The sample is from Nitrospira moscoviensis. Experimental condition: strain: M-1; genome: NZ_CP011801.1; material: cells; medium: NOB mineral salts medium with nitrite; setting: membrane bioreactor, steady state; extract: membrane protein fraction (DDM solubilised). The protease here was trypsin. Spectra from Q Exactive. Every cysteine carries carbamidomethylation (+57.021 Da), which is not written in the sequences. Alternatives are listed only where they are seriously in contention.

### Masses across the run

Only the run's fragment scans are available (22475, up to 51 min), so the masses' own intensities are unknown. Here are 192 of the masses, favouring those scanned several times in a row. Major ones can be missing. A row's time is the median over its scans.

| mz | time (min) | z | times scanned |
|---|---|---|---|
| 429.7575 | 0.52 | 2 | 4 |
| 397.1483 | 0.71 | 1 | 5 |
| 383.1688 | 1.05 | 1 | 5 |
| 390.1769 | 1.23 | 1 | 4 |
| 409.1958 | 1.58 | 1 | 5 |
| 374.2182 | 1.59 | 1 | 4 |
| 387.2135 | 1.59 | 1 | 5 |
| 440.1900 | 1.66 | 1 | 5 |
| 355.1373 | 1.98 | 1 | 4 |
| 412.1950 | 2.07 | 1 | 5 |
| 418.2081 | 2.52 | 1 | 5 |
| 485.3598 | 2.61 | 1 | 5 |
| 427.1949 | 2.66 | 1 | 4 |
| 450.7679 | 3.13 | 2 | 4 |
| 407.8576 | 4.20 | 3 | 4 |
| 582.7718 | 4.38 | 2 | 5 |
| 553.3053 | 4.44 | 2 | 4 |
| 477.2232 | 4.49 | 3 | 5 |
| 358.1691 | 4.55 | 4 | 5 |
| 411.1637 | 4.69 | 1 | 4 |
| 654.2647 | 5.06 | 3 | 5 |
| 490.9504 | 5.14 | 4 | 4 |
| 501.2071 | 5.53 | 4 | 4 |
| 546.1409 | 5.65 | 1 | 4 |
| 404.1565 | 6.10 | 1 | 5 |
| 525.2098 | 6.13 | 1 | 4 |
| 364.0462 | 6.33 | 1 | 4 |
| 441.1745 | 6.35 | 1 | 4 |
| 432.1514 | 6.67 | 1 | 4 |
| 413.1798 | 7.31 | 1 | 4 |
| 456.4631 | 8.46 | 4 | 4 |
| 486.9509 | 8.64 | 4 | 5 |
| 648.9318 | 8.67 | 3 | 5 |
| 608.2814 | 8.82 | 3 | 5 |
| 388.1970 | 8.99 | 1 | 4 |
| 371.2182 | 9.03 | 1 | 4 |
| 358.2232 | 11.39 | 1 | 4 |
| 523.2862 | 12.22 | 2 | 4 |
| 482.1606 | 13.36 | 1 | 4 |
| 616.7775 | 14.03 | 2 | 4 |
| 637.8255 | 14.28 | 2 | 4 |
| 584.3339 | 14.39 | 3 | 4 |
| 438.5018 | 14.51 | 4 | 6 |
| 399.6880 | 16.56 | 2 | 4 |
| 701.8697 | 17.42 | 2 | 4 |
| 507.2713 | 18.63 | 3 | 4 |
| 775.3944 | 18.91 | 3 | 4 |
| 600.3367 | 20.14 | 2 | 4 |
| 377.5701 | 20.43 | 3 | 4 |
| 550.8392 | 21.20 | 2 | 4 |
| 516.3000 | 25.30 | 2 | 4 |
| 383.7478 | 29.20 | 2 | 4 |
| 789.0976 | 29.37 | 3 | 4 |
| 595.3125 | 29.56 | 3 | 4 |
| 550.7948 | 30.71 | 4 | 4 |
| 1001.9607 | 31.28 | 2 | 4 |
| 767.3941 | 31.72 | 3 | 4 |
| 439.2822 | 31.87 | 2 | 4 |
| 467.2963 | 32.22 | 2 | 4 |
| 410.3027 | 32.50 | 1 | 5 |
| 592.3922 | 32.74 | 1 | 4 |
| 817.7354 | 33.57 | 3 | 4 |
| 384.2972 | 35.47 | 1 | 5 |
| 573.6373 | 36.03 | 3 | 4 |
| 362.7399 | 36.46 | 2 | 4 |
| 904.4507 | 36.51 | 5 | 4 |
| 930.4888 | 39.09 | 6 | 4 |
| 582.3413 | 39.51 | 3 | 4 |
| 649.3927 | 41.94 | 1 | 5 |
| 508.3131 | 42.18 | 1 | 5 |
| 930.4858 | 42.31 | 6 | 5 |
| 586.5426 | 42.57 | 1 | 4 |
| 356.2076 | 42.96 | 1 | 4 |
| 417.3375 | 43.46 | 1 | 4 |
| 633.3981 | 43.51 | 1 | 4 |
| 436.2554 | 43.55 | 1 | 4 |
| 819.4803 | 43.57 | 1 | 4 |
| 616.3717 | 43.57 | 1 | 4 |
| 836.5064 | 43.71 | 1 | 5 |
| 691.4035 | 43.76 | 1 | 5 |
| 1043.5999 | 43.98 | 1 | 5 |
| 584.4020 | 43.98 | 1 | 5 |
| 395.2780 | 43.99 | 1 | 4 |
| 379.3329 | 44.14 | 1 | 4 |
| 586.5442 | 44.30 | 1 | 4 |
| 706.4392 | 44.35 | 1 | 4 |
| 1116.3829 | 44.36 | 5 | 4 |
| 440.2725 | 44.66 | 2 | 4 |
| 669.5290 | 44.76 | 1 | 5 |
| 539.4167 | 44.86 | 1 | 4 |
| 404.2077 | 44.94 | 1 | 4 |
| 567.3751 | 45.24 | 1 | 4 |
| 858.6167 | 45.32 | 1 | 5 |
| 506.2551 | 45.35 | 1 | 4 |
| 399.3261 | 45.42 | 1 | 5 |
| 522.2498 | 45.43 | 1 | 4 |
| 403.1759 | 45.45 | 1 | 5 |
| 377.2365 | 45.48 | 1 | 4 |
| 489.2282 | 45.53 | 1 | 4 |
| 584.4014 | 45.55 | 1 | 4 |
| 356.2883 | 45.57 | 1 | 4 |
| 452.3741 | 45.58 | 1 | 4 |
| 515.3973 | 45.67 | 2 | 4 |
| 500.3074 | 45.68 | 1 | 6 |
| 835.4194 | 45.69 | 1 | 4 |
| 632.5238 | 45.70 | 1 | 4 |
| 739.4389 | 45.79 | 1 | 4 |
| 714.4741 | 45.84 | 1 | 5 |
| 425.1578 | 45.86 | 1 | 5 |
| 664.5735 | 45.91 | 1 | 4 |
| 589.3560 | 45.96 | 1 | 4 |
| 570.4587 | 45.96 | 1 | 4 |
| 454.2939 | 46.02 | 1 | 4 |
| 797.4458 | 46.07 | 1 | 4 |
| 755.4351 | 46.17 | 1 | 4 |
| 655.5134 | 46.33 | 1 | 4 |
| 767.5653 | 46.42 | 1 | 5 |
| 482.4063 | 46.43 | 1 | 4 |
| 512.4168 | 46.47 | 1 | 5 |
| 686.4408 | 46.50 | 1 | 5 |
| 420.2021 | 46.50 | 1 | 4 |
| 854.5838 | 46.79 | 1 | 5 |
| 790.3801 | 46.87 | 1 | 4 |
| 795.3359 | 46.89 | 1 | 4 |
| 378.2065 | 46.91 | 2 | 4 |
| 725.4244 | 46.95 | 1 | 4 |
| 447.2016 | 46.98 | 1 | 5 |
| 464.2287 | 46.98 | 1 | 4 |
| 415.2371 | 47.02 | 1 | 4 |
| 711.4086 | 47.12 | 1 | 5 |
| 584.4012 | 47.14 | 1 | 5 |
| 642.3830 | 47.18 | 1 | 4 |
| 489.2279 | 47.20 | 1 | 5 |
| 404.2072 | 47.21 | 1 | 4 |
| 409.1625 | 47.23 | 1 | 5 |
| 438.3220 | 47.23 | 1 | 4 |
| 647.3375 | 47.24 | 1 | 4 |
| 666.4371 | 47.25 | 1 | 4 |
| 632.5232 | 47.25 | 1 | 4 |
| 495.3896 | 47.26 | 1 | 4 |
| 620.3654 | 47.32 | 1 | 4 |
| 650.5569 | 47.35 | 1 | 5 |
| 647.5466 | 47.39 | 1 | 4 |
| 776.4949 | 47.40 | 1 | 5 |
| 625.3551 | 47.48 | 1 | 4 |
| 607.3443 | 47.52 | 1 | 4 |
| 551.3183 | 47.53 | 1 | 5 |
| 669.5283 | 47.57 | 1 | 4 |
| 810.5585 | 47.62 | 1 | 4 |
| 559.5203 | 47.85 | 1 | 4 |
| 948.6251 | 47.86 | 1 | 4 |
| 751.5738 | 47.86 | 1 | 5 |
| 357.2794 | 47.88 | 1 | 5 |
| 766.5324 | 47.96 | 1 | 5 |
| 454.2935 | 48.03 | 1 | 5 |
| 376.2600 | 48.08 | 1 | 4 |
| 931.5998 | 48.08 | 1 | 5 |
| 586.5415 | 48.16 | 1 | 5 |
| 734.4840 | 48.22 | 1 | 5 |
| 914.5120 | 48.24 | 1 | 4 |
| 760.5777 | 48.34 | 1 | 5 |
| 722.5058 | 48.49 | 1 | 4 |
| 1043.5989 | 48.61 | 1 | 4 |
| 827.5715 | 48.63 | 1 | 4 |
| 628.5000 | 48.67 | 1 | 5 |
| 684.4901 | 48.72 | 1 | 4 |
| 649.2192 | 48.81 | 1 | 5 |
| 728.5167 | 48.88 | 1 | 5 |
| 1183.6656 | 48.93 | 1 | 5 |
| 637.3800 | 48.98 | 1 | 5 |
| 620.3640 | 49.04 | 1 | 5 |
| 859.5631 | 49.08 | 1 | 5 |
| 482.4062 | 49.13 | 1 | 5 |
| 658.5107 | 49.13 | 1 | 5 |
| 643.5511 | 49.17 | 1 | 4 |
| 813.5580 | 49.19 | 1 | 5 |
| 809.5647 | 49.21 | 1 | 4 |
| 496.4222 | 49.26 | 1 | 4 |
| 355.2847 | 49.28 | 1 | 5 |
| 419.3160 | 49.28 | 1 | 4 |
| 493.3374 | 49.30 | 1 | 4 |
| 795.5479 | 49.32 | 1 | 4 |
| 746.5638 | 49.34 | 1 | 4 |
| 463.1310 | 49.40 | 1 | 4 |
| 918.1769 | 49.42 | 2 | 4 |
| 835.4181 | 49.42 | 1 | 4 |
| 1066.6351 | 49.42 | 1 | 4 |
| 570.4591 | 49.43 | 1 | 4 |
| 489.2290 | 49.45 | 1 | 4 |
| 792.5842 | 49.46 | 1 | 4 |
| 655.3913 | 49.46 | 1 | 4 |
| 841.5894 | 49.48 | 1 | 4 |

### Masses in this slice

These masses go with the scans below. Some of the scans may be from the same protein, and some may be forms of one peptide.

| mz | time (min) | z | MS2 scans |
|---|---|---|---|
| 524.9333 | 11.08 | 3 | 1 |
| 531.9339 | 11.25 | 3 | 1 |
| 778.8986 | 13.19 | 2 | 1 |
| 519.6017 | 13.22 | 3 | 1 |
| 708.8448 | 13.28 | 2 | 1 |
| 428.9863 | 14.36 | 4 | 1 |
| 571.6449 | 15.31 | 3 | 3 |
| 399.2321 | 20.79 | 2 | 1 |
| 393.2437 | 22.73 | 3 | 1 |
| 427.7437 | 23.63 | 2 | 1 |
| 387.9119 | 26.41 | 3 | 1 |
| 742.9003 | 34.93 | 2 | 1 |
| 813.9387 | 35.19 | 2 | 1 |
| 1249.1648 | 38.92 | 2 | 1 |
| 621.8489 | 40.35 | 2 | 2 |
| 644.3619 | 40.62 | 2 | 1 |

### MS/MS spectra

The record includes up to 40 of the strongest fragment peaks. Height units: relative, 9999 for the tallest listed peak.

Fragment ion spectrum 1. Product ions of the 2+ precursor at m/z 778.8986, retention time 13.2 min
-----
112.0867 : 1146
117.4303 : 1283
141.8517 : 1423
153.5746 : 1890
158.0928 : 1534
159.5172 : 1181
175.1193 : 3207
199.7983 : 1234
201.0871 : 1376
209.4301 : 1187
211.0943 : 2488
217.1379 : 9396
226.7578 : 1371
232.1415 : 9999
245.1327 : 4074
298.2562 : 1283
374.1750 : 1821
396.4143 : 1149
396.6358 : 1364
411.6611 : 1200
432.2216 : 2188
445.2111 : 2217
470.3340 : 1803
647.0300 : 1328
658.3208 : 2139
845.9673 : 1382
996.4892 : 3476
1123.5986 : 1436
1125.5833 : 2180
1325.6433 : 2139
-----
Ions assigned: y1+ +R (175.1193); y2+ +G (232.1415); y4+ +AE (432.2216); y6+ +PE (658.3208); b2+ +MI (245.1327); b3+ +E (374.1750); b4+ +A (445.2111); b10+ (1125.5833); b12+ +AE (1325.6433); y1-NH3+ (158.0928); y9-NH3+ (996.4892); a2+ (217.1379); internal EA (201.0871); imm R-NH3 (112.0867)
Possible identities:
- MIEAVARQPEAEGR - 99%

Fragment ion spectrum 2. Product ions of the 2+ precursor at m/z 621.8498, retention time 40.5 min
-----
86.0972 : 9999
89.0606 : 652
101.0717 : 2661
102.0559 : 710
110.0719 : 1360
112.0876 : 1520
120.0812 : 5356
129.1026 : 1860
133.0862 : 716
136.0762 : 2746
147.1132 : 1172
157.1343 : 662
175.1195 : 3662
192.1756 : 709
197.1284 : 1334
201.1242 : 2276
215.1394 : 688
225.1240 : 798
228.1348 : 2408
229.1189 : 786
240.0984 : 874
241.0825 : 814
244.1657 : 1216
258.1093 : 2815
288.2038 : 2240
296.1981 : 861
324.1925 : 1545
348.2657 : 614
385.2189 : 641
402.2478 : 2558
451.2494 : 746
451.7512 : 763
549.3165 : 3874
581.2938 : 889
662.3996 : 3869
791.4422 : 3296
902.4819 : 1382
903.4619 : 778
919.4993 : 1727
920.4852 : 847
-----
Ions assigned: y1+ +R (175.1195); y2+ +L (288.2038); y3+ +N (402.2478); y4+ +F (549.3165); y5+ +L (662.3996); y6+ +E (791.4422); y7+ +Q (919.4993); b2+ +[Gln->pyro-Glu]-QL (225.1240); b3+ +V (324.1925); b5+ +QE (581.2938); y3-NH3+ (385.2189); y7-NH3+ (902.4819); y7-H2O++ (451.2494); a2+ (197.1284); a3+ (296.1981); internal VQ (228.1348); internal QE-H2O (240.0984); internal QE (258.1093); imm L/I (86.0972); imm Q (101.0717); imm E (102.0559); imm R-NH3 (112.0876); imm F (120.0812); y7-H2O++ M+1 (451.7512)
Possible identities:
- [Gln->pyro-Glu]-QLVQELFNLR - 99%

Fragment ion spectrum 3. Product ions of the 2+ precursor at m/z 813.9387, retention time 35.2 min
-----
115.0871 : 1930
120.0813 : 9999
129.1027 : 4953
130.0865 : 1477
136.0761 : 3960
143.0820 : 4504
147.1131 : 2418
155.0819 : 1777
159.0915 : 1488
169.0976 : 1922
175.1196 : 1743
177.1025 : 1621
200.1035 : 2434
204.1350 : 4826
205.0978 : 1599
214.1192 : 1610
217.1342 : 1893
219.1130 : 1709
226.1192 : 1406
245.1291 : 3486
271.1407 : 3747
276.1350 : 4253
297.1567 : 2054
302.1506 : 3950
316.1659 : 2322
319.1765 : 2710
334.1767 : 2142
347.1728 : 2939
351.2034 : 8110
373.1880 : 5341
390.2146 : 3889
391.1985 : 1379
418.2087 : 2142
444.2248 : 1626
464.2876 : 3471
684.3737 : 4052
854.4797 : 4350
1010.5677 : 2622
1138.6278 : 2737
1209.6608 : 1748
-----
Ions assigned: y1+ +K (147.1131); y2+ +G (204.1350); y3+ +F (351.2034); y4+ +I (464.2876); y6+ +GY (684.3737); y8+ +GI (854.4797); y10+ +GV (1010.5677); y12+ +GA (1138.6278); y13+ +A (1209.6608); b2+ +AA (143.0820); b3+ +A (214.1192); b4+ +G (271.1407); b5+ +F (418.2087); y1-H2O+ (129.1027); y1-NH3+ (130.0865); y3-NH3+ (334.1767); a2+ (115.0871); a5+ (390.2146); internal GF-CO (177.1025); internal AAG (200.1035); internal GF (205.0978); internal FA (219.1130); internal AGF (276.1350); internal AAGF (347.1728); internal GIGY (391.1985); imm F (120.0813); imm Y (136.0761)
Possible identities:
- AAAGFAGAGVGIGYIFGK - 99%

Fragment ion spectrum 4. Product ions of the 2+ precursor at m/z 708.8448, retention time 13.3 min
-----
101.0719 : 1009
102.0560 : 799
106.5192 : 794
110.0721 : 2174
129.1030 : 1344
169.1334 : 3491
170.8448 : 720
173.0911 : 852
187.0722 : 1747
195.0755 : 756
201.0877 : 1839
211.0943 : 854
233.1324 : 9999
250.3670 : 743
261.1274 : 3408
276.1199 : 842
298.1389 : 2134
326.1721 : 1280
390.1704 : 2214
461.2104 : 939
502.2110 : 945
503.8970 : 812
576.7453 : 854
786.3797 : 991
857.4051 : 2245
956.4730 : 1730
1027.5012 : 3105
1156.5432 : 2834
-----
Ions assigned: y3+ +AEG (276.1199); y5+ +PE (502.2110); y7+ +RQ (786.3797); y8+ +A (857.4051); y9+ +V (956.4730); y10+ +A (1027.5012); y11+ +E (1156.5432); b2+ +M[Oxidation]I (261.1274); b3+ +E (390.1704); b4+ +A (461.2104); y2-H2O+ (187.0722); b3-CH4SO+ (326.1721); a2+ (233.1324); internal EA-CO (173.0911); internal EA (201.0877); internal PEA (298.1389); imm Q (101.0719); imm E (102.0560)
Possible identities:
- M[Oxidation]IEAVARQPEAEG - 99%

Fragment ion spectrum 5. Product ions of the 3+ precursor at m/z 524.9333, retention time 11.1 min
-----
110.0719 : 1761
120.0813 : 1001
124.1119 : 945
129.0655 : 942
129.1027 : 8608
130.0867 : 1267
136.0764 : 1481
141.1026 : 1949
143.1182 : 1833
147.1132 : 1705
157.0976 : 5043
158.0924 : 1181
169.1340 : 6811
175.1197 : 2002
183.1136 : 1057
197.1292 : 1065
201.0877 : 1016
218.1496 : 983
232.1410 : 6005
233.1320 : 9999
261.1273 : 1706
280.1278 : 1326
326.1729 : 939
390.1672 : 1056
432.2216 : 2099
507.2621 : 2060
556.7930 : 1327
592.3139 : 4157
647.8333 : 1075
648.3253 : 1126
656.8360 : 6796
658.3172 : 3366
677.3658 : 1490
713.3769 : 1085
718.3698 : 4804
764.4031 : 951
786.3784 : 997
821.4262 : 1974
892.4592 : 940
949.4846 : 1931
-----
Against scan 1, the neutral mass is about 16.00 Da heavier. The peaks in common include scan 1's y1+, y2+, y4+ and y6+. Shifted by that mass: scan 1's b2+ to 261.1273, b3+ to 390.1672.
Ions assigned: y1+ +R (175.1197); y2+ +G (232.1410); y4+ +AE (432.2216); y6+ +PE (658.3172); y7+ +Q (786.3784); y9++ +AR (507.2621); y10++ +V (556.7930); y11++ +A (592.3139); y12++ +E (656.8360); y13++ +I (713.3769); b2+ +M[Oxidation]I (261.1273); b3+ +E (390.1672); y1-NH3+ (158.0924); y12-H2O++ (647.8333); y12-NH3++ (648.3253); b2-CH4SO+ (197.1292); b3-CH4SO+ (326.1729); a2+ (233.1320); internal EA (201.0877)
Possible identities:
- M[Oxidation]IEAVARQPEAEGR - 99%
Likely also present: VGAGSGGTLMAK, 2+, precursor 524.78. Ions: y1+ (147.1132); b2+ (157.0976); y2+ (218.1496); y7+ (677.3658); y8+ (764.4031); y9+ (821.4262); y10+ (892.4592); y11+ (949.4846)

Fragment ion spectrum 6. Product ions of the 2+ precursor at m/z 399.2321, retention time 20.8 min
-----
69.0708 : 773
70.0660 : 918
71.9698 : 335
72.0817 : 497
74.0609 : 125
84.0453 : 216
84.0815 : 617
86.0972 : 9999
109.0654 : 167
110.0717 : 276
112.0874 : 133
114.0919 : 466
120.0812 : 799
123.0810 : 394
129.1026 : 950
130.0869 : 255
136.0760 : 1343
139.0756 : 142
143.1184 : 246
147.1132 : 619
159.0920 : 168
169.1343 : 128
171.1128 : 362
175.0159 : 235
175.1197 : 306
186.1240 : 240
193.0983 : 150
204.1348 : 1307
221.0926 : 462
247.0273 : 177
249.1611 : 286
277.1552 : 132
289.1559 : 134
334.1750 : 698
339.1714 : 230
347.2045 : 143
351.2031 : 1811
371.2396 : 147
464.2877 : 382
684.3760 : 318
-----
Against scan 3, this peptide measures about 829.41 Da lighter. Recurring here: scan 3's y1+, y2+, y3+, y4+ and y6+.
Ions assigned: y1+ +K (147.1132); y2+ +G (204.1348); y3+ +F (351.2031); y4+ +I (464.2877); y6+ +GY (684.3760); b2+ +IG (171.1128); b3+ +Y (334.1750); y1-H2O+ (129.1026); y1-NH3+ (130.0869); y2-H2O+ (186.1240); a2+ (143.1184); internal GY-CO (193.0983); internal GY (221.0926); internal YI-CO (249.1611); internal YI (277.1552); imm K-NH3 (84.0815); imm L/I (86.0972); imm F (120.0812); imm Y (136.0760)
Possible identities:
- IGYIFGK - 99%

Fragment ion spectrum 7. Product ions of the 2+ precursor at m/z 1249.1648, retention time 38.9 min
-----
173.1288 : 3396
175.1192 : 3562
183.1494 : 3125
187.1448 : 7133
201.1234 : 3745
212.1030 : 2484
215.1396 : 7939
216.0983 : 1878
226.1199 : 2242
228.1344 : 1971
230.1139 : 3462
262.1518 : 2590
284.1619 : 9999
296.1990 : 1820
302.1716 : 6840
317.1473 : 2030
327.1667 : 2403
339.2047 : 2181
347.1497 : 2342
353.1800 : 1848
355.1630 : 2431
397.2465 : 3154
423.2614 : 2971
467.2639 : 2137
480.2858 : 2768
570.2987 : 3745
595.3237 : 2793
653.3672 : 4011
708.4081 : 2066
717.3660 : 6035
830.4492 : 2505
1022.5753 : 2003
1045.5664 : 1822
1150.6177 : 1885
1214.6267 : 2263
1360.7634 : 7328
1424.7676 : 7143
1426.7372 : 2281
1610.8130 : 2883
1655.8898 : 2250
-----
Ions assigned: y3+ +YLK (423.2614); y4+ +M[Oxidation] (570.2987); y5+ +F (717.3660); y6+ +I (830.4492); y9+ +QQQ (1214.6267); y11+ +PI (1424.7676); b2+ +TL (215.1396); b3+ +S (302.1716); y5-CH4SO+ (653.3672); y8-CH4SO+ (1022.5753); y11-CH4SO+ (1360.7634); b3-H2O+ (284.1619); b4-H2O+ (397.2465); a2+ (187.1448); internal LS-CO (173.1288); internal LS (201.1234); internal TQ-H2O (212.1030); internal QS (216.0983); internal GVA (228.1344); internal TQ (230.1139); internal TQS (317.1473); internal PIQ (339.2047); internal PIQQ (467.2639); internal PIQQQ (595.3237); internal PIQQQI (708.4081)
Possible identities:
- TLSLTQSGVADPIQQQIFM[Oxidation]YLK - 90%

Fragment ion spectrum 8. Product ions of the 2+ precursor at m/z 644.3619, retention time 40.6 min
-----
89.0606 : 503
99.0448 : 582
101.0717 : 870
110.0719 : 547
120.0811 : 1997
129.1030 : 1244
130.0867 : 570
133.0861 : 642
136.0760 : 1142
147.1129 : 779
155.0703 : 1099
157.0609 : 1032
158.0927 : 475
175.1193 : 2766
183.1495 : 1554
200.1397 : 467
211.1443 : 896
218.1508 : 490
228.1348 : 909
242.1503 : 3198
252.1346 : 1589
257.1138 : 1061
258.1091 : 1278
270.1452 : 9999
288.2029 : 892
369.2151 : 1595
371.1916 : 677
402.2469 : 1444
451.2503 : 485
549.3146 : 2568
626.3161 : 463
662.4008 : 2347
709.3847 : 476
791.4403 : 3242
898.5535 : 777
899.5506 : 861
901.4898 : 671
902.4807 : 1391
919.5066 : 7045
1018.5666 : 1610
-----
Against scan 2, this peptide measures about 45.02 Da heavier. The peaks in common include scan 2's y1+, y2+, y3+, y4+, y5+, y6+ and y7+. Shifted by that mass: scan 2's b2+ to 270.1452, b3+ to 369.2151, b5+ to 626.3161.
Ions assigned: y1+ +R (175.1193); y2+ +L (288.2029); y3+ +N (402.2469); y4+ +F (549.3146); y5+ +L (662.4008); y6+ +E (791.4403); y7+ +Q (919.5066); y8+ +V (1018.5666); b1+ +[Formyl]-Q (157.0609); b2+ +L (270.1452); b3+ +V (369.2151); b5+ +QE (626.3161); y1-NH3+ (158.0927); y7-H2O+ (901.4898); y7-NH3+ (902.4807); y7-H2O++ (451.2503); b2-H2O+ (252.1346); a2+ (242.1503); internal VQ-CO (200.1397); internal VQ (228.1348); internal QE (258.1091); internal QEL (371.1916); imm Q (101.0717); imm F (120.0811)
Possible identities:
- [Formyl]-QLVQELFNLR - 90%

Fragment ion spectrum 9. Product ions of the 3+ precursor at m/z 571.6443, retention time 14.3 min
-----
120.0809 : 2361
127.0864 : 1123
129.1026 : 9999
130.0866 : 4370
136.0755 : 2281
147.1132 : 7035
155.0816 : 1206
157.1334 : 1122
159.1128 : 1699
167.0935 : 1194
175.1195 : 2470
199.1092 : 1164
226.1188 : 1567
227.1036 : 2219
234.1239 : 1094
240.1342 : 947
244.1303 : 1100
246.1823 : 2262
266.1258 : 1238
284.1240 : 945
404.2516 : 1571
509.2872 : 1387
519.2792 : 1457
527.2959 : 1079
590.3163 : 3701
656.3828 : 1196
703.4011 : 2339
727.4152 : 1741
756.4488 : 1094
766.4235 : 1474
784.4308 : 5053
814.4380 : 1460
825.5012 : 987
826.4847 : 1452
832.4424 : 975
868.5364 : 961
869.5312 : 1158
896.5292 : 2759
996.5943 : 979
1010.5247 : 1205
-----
Ions assigned: y1+ +K (147.1132); y3+ +KE (404.2516); y4+ +D (519.2792); y5+ +A (590.3163); y6+ +L (703.4011); y7+ +E (832.4424); b4+ (527.2959); b6+ +LS (727.4152); b7+ +G (784.4308); b9+ +PE (1010.5247); y1-H2O+ (129.1026); y1-NH3+ (130.0866); y7-H2O+ (814.4380); b4-H2O+ (509.2872); b7-H2O+ (766.4235); internal GP-CO (127.0864); internal GP (155.0816); internal PE-CO (199.1092); internal PE (227.1036); internal DK (244.1303); internal GPE (284.1240)
Possible identities:
- ELRQLSGPELADKEK - 99%

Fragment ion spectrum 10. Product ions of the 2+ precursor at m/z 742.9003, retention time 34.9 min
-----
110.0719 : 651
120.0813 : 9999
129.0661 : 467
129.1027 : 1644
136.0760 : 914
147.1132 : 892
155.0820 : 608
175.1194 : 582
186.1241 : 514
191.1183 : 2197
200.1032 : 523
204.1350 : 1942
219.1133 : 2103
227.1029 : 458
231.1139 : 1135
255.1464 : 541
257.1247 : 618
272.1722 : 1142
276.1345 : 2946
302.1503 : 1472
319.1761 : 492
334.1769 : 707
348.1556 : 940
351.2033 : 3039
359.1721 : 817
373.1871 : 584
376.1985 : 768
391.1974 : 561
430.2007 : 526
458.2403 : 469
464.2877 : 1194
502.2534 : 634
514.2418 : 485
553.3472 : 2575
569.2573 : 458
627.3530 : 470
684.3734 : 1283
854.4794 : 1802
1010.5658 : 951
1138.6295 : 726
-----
Against scan 3, this peptide measures about 142.08 Da lighter. Shared peaks include that scan's y1+, y2+, y3+, y4+, y6+, y8+, y10+ and y12+. Moved by the same mass: scan 3's b4+ to 129.0661 (b2+ here), b5+ to 276.1345 (b3+ here).
Ions assigned: y1+ +K (147.1132); y2+ +G (204.1350); y3+ +F (351.2033); y4+ +I (464.2877); y5+ +Y (627.3530); y6+ +G (684.3734); y8+ +GI (854.4794); y10+ +GV (1010.5658); y12+ +GA (1138.6295); b2+ +AG (129.0661); b3+ +F (276.1345); y1-H2O+ (129.1027); y2-H2O+ (186.1241); y3-NH3+ (334.1769); b7-H2O+ (514.2418); internal FA-CO (191.1183); internal AGA (200.1032); internal FA (219.1133); internal AGAG (257.1247); internal GIGY (391.1974); imm F (120.0813); imm Y (136.0760)
Possible identities:
- AGFAGAGVGIGYIFGK - 99%

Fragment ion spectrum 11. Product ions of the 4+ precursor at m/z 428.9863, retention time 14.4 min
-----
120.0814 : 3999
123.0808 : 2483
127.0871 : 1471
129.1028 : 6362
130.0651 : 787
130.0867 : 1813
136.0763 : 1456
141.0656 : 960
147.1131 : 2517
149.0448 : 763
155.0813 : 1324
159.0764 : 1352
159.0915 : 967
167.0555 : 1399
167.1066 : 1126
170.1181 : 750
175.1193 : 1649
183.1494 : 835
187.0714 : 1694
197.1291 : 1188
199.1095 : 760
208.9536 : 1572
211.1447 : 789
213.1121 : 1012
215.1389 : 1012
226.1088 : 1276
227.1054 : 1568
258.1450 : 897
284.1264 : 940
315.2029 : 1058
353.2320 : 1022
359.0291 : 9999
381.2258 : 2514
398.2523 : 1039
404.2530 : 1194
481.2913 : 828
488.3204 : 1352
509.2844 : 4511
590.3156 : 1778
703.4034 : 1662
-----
The same neutral mass as scan 9, at another charge and at about the same time. The peaks in common include that scan's y1+, y3+, y5+ and y6+.
Ions assigned: y1+ +K (147.1131); y3+ +KE (404.2530); y5+ +AD (590.3156); y6+ +L (703.4034); y1-H2O+ (129.1028); y1-NH3+ (130.0867); y2-H2O+ (258.1450); b3-H2O+ (381.2258); b4-H2O+ (509.2844); a2+ (215.1389); internal GPE (284.1264); internal LRQ (398.2523)
Possible identities:
- ELRQLSGPELADKEK - 90%

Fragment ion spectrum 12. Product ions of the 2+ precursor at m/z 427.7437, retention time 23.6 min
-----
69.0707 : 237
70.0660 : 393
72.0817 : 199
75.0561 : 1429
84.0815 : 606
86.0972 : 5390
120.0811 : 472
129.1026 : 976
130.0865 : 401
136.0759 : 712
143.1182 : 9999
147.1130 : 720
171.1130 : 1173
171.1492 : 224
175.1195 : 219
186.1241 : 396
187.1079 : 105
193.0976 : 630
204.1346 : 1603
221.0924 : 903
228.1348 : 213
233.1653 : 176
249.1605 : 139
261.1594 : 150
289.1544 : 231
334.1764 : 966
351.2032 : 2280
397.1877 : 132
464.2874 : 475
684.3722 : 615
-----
Compared with scan 6, the neutral mass is about 57.02 Da heavier. Shared peaks include scan 6's y1+, y2+, y3+, y4+ and y6+. Moved by the same mass: that scan's b2+ to 228.1348 (b3+ here).
Ions assigned: y1+ +K (147.1130); y2+ +G (204.1346); y3+ +F (351.2032); y4+ +I (464.2874); y6+ +GY (684.3722); b2+ +GI (171.1130); b3+ +G (228.1348); y1-H2O+ (129.1026); y1-NH3+ (130.0865); y2-H2O+ (186.1241); y2-NH3+ (187.1079); y3-NH3+ (334.1764); a2+ (143.1182); internal GY-CO (193.0976); internal GY (221.0924); internal IF-CO (233.1653); internal IF (261.1594); imm K-NH3 (84.0815); imm L/I (86.0972); imm F (120.0811); imm Y (136.0759)
Possible identities:
- GIGYIFGK - 99%

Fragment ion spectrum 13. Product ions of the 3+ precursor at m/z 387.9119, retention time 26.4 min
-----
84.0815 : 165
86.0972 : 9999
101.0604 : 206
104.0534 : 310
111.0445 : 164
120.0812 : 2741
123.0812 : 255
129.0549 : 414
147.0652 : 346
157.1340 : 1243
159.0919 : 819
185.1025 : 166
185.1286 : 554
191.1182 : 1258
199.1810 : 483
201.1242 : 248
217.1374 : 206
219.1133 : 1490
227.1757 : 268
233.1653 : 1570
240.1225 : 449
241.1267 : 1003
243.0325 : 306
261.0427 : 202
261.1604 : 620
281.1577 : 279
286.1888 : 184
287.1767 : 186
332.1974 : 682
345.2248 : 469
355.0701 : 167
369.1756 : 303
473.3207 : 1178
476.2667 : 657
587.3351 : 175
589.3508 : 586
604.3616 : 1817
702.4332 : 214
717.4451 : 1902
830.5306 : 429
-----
Ions assigned: y4+ (473.3207); y5+ +M (604.3616); y6+ +I (717.4451); y7+ +I (830.5306); b2+ +IA (185.1286); b3+ +F (332.1974); y2-NH3+ (286.1888); y5-NH3+ (587.3351); a2+ (157.1340); internal AF-CO (191.1182); internal II-CO (199.1810); internal AF (219.1133); internal II (227.1757); internal FI-CO (233.1653); internal FI (261.1604); imm K-NH3 (84.0815); imm L/I (86.0972); imm M (104.0534); imm F (120.0812)
Possible identities:
- IAFIIMGLRK - 99%

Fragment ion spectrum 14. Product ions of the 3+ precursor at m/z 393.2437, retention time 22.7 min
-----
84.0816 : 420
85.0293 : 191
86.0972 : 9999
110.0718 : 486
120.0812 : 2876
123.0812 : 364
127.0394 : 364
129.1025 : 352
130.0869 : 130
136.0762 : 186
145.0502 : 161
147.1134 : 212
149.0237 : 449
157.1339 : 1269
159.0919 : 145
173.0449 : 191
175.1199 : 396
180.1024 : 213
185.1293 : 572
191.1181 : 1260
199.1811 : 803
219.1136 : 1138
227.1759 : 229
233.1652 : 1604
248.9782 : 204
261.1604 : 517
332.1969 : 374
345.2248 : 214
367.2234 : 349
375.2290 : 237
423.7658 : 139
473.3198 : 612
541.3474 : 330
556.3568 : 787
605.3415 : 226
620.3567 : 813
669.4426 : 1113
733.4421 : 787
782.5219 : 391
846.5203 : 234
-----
Relative to scan 13, this peptide measures about 16.00 Da heavier. Recurring here: that scan's b2+, b3+ and y4+. Shifted by that mass: that scan's y5+ to 620.3567, y6+ to 733.4421, y7+ to 846.5203.
Ions assigned: y1+ +K (147.1134); y4+ +GLR (473.3198); y5+ +M[Oxidation] (620.3567); y6+ +I (733.4421); y6++ (367.2234); y7+ +I (846.5203); y7++ (423.7658); b2+ +IA (185.1293); b3+ +F (332.1969); y1-H2O+ (129.1025); y1-NH3+ (130.0869); y5-CH4SO+ (556.3568); y6-CH4SO+ (669.4426); y7-CH4SO+ (782.5219); a2+ (157.1339); internal AF-CO (191.1181); internal II-CO (199.1811); internal AF (219.1136); internal II (227.1759); internal FI-CO (233.1652); internal FI (261.1604); imm K-NH3 (84.0816); imm L/I (86.0972); imm F (120.0812)
Possible identities:
- IAFIIM[Oxidation]GLRK - 99%

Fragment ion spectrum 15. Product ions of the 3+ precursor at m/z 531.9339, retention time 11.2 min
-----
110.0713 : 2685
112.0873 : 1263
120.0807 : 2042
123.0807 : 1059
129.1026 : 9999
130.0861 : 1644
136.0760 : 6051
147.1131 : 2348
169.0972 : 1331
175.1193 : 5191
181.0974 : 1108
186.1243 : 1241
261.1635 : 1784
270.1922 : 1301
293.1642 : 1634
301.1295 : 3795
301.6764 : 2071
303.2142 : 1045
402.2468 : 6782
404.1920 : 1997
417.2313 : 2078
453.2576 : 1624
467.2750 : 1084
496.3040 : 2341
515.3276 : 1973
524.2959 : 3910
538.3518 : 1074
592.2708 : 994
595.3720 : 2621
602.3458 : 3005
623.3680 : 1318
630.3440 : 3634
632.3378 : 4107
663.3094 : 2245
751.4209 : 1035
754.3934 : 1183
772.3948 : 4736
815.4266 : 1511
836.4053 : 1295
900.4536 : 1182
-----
Ions assigned: y1+ +R (175.1193); y4+ +GGL (402.2468); y6+ +TE (632.3378); y8+ +GM[Oxidation] (836.4053); b2+ +RL (270.1922); b3+ +M[Oxidation] (417.2313); b5+ +NV (630.3440); b7+ +QG (815.4266); y8-CH4SO+ (772.3948); y9-CH4SO+ (900.4536); b4-CH4SO+ (467.2750); b7-CH4SO+ (751.4209); a5+ (602.3458); imm R-NH3 (112.0873)
Possible identities:
- RLM[Oxidation]NVQGM[Oxidation]TEGGLR - 99%

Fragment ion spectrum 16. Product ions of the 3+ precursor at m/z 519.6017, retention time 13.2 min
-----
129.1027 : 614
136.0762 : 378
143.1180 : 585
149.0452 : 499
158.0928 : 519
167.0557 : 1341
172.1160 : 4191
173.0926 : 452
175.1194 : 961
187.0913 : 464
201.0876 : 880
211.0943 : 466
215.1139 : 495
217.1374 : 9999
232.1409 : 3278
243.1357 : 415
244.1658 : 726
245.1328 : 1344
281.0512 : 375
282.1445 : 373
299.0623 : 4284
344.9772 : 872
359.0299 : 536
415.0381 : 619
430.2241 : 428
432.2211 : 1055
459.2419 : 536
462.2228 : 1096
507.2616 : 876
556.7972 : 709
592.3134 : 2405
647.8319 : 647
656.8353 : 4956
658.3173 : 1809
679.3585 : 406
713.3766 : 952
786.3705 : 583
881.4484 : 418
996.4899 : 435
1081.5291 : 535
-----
The same neutral mass as scan 1, in a different charge state and at about the same time. Shared peaks include scan 1's b2+, y1+, y2+, y4+ and y6+.
Ions assigned: y1+ +R (175.1194); y2+ +G (232.1409); y4+ +AE (432.2211); y6+ +PE (658.3173); y7+ +Q (786.3705); y9++ +AR (507.2616); y10++ +V (556.7972); y11++ +A (592.3134); y12++ +E (656.8353); y13++ +I (713.3766); b2+ +MI (245.1328); y1-NH3+ (158.0928); y2-NH3+ (215.1139); y9-NH3+ (996.4899); y12-H2O++ (647.8319); a2+ (217.1374); internal EA-CO (173.0926); internal EA (201.0876); internal IE (243.1357)
Possible identities:
- MIEAVARQPEAEGR - 99%

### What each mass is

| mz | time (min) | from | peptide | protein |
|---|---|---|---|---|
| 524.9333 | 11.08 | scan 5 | M[Oxidation]IEAVARQPEAEGR | atpE |
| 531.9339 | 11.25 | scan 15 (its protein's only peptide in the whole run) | RLM[Oxidation]NVQGM[Oxidation]TEGGLR | iscA (rests on one peptide) |
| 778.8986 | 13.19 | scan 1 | MIEAVARQPEAEGR | atpE |
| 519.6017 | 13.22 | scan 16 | MIEAVARQPEAEGR | atpE |
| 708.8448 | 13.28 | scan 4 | M[Oxidation]IEAVARQPEAEG | atpE |
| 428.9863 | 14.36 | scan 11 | ELRQLSGPELADKEK | rpmC |
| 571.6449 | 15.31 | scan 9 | ELRQLSGPELADKEK | rpmC |
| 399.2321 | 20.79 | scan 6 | IGYIFGK | atpE |
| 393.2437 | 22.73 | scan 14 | IAFIIM[Oxidation]GLRK | atpE |
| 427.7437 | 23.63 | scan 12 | GIGYIFGK | atpE |
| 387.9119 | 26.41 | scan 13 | IAFIIMGLRK | atpE |
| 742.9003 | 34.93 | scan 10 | AGFAGAGVGIGYIFGK | atpE |
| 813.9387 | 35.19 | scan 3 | AAAGFAGAGVGIGYIFGK | atpE |
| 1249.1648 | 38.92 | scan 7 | TLSLTQSGVADPIQQQIFM[Oxidation]YLK | Uncharacterized protein (A0A0K2GB78) |
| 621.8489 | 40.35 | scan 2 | [Gln->pyro-Glu]-QLVQELFNLR | rpmC |
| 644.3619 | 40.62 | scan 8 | [Formyl]-QLVQELFNLR | rpmC |

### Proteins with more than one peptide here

- Scans 1, 3, 4, 5, 6, 10, 12, 13, 14 and 16: 7 peptides of ATP synthase subunit c (atpE, A0A0K2GHY7). These scans cover residues 4-35 and 57-66 of its 66 residues.
- Scans 2, 8, 9 and 11: 2 peptides of Large ribosomal subunit protein uL29 (rpmC, A0A0K2GAK8). These scans cover residues 7-31 of its 72 residues.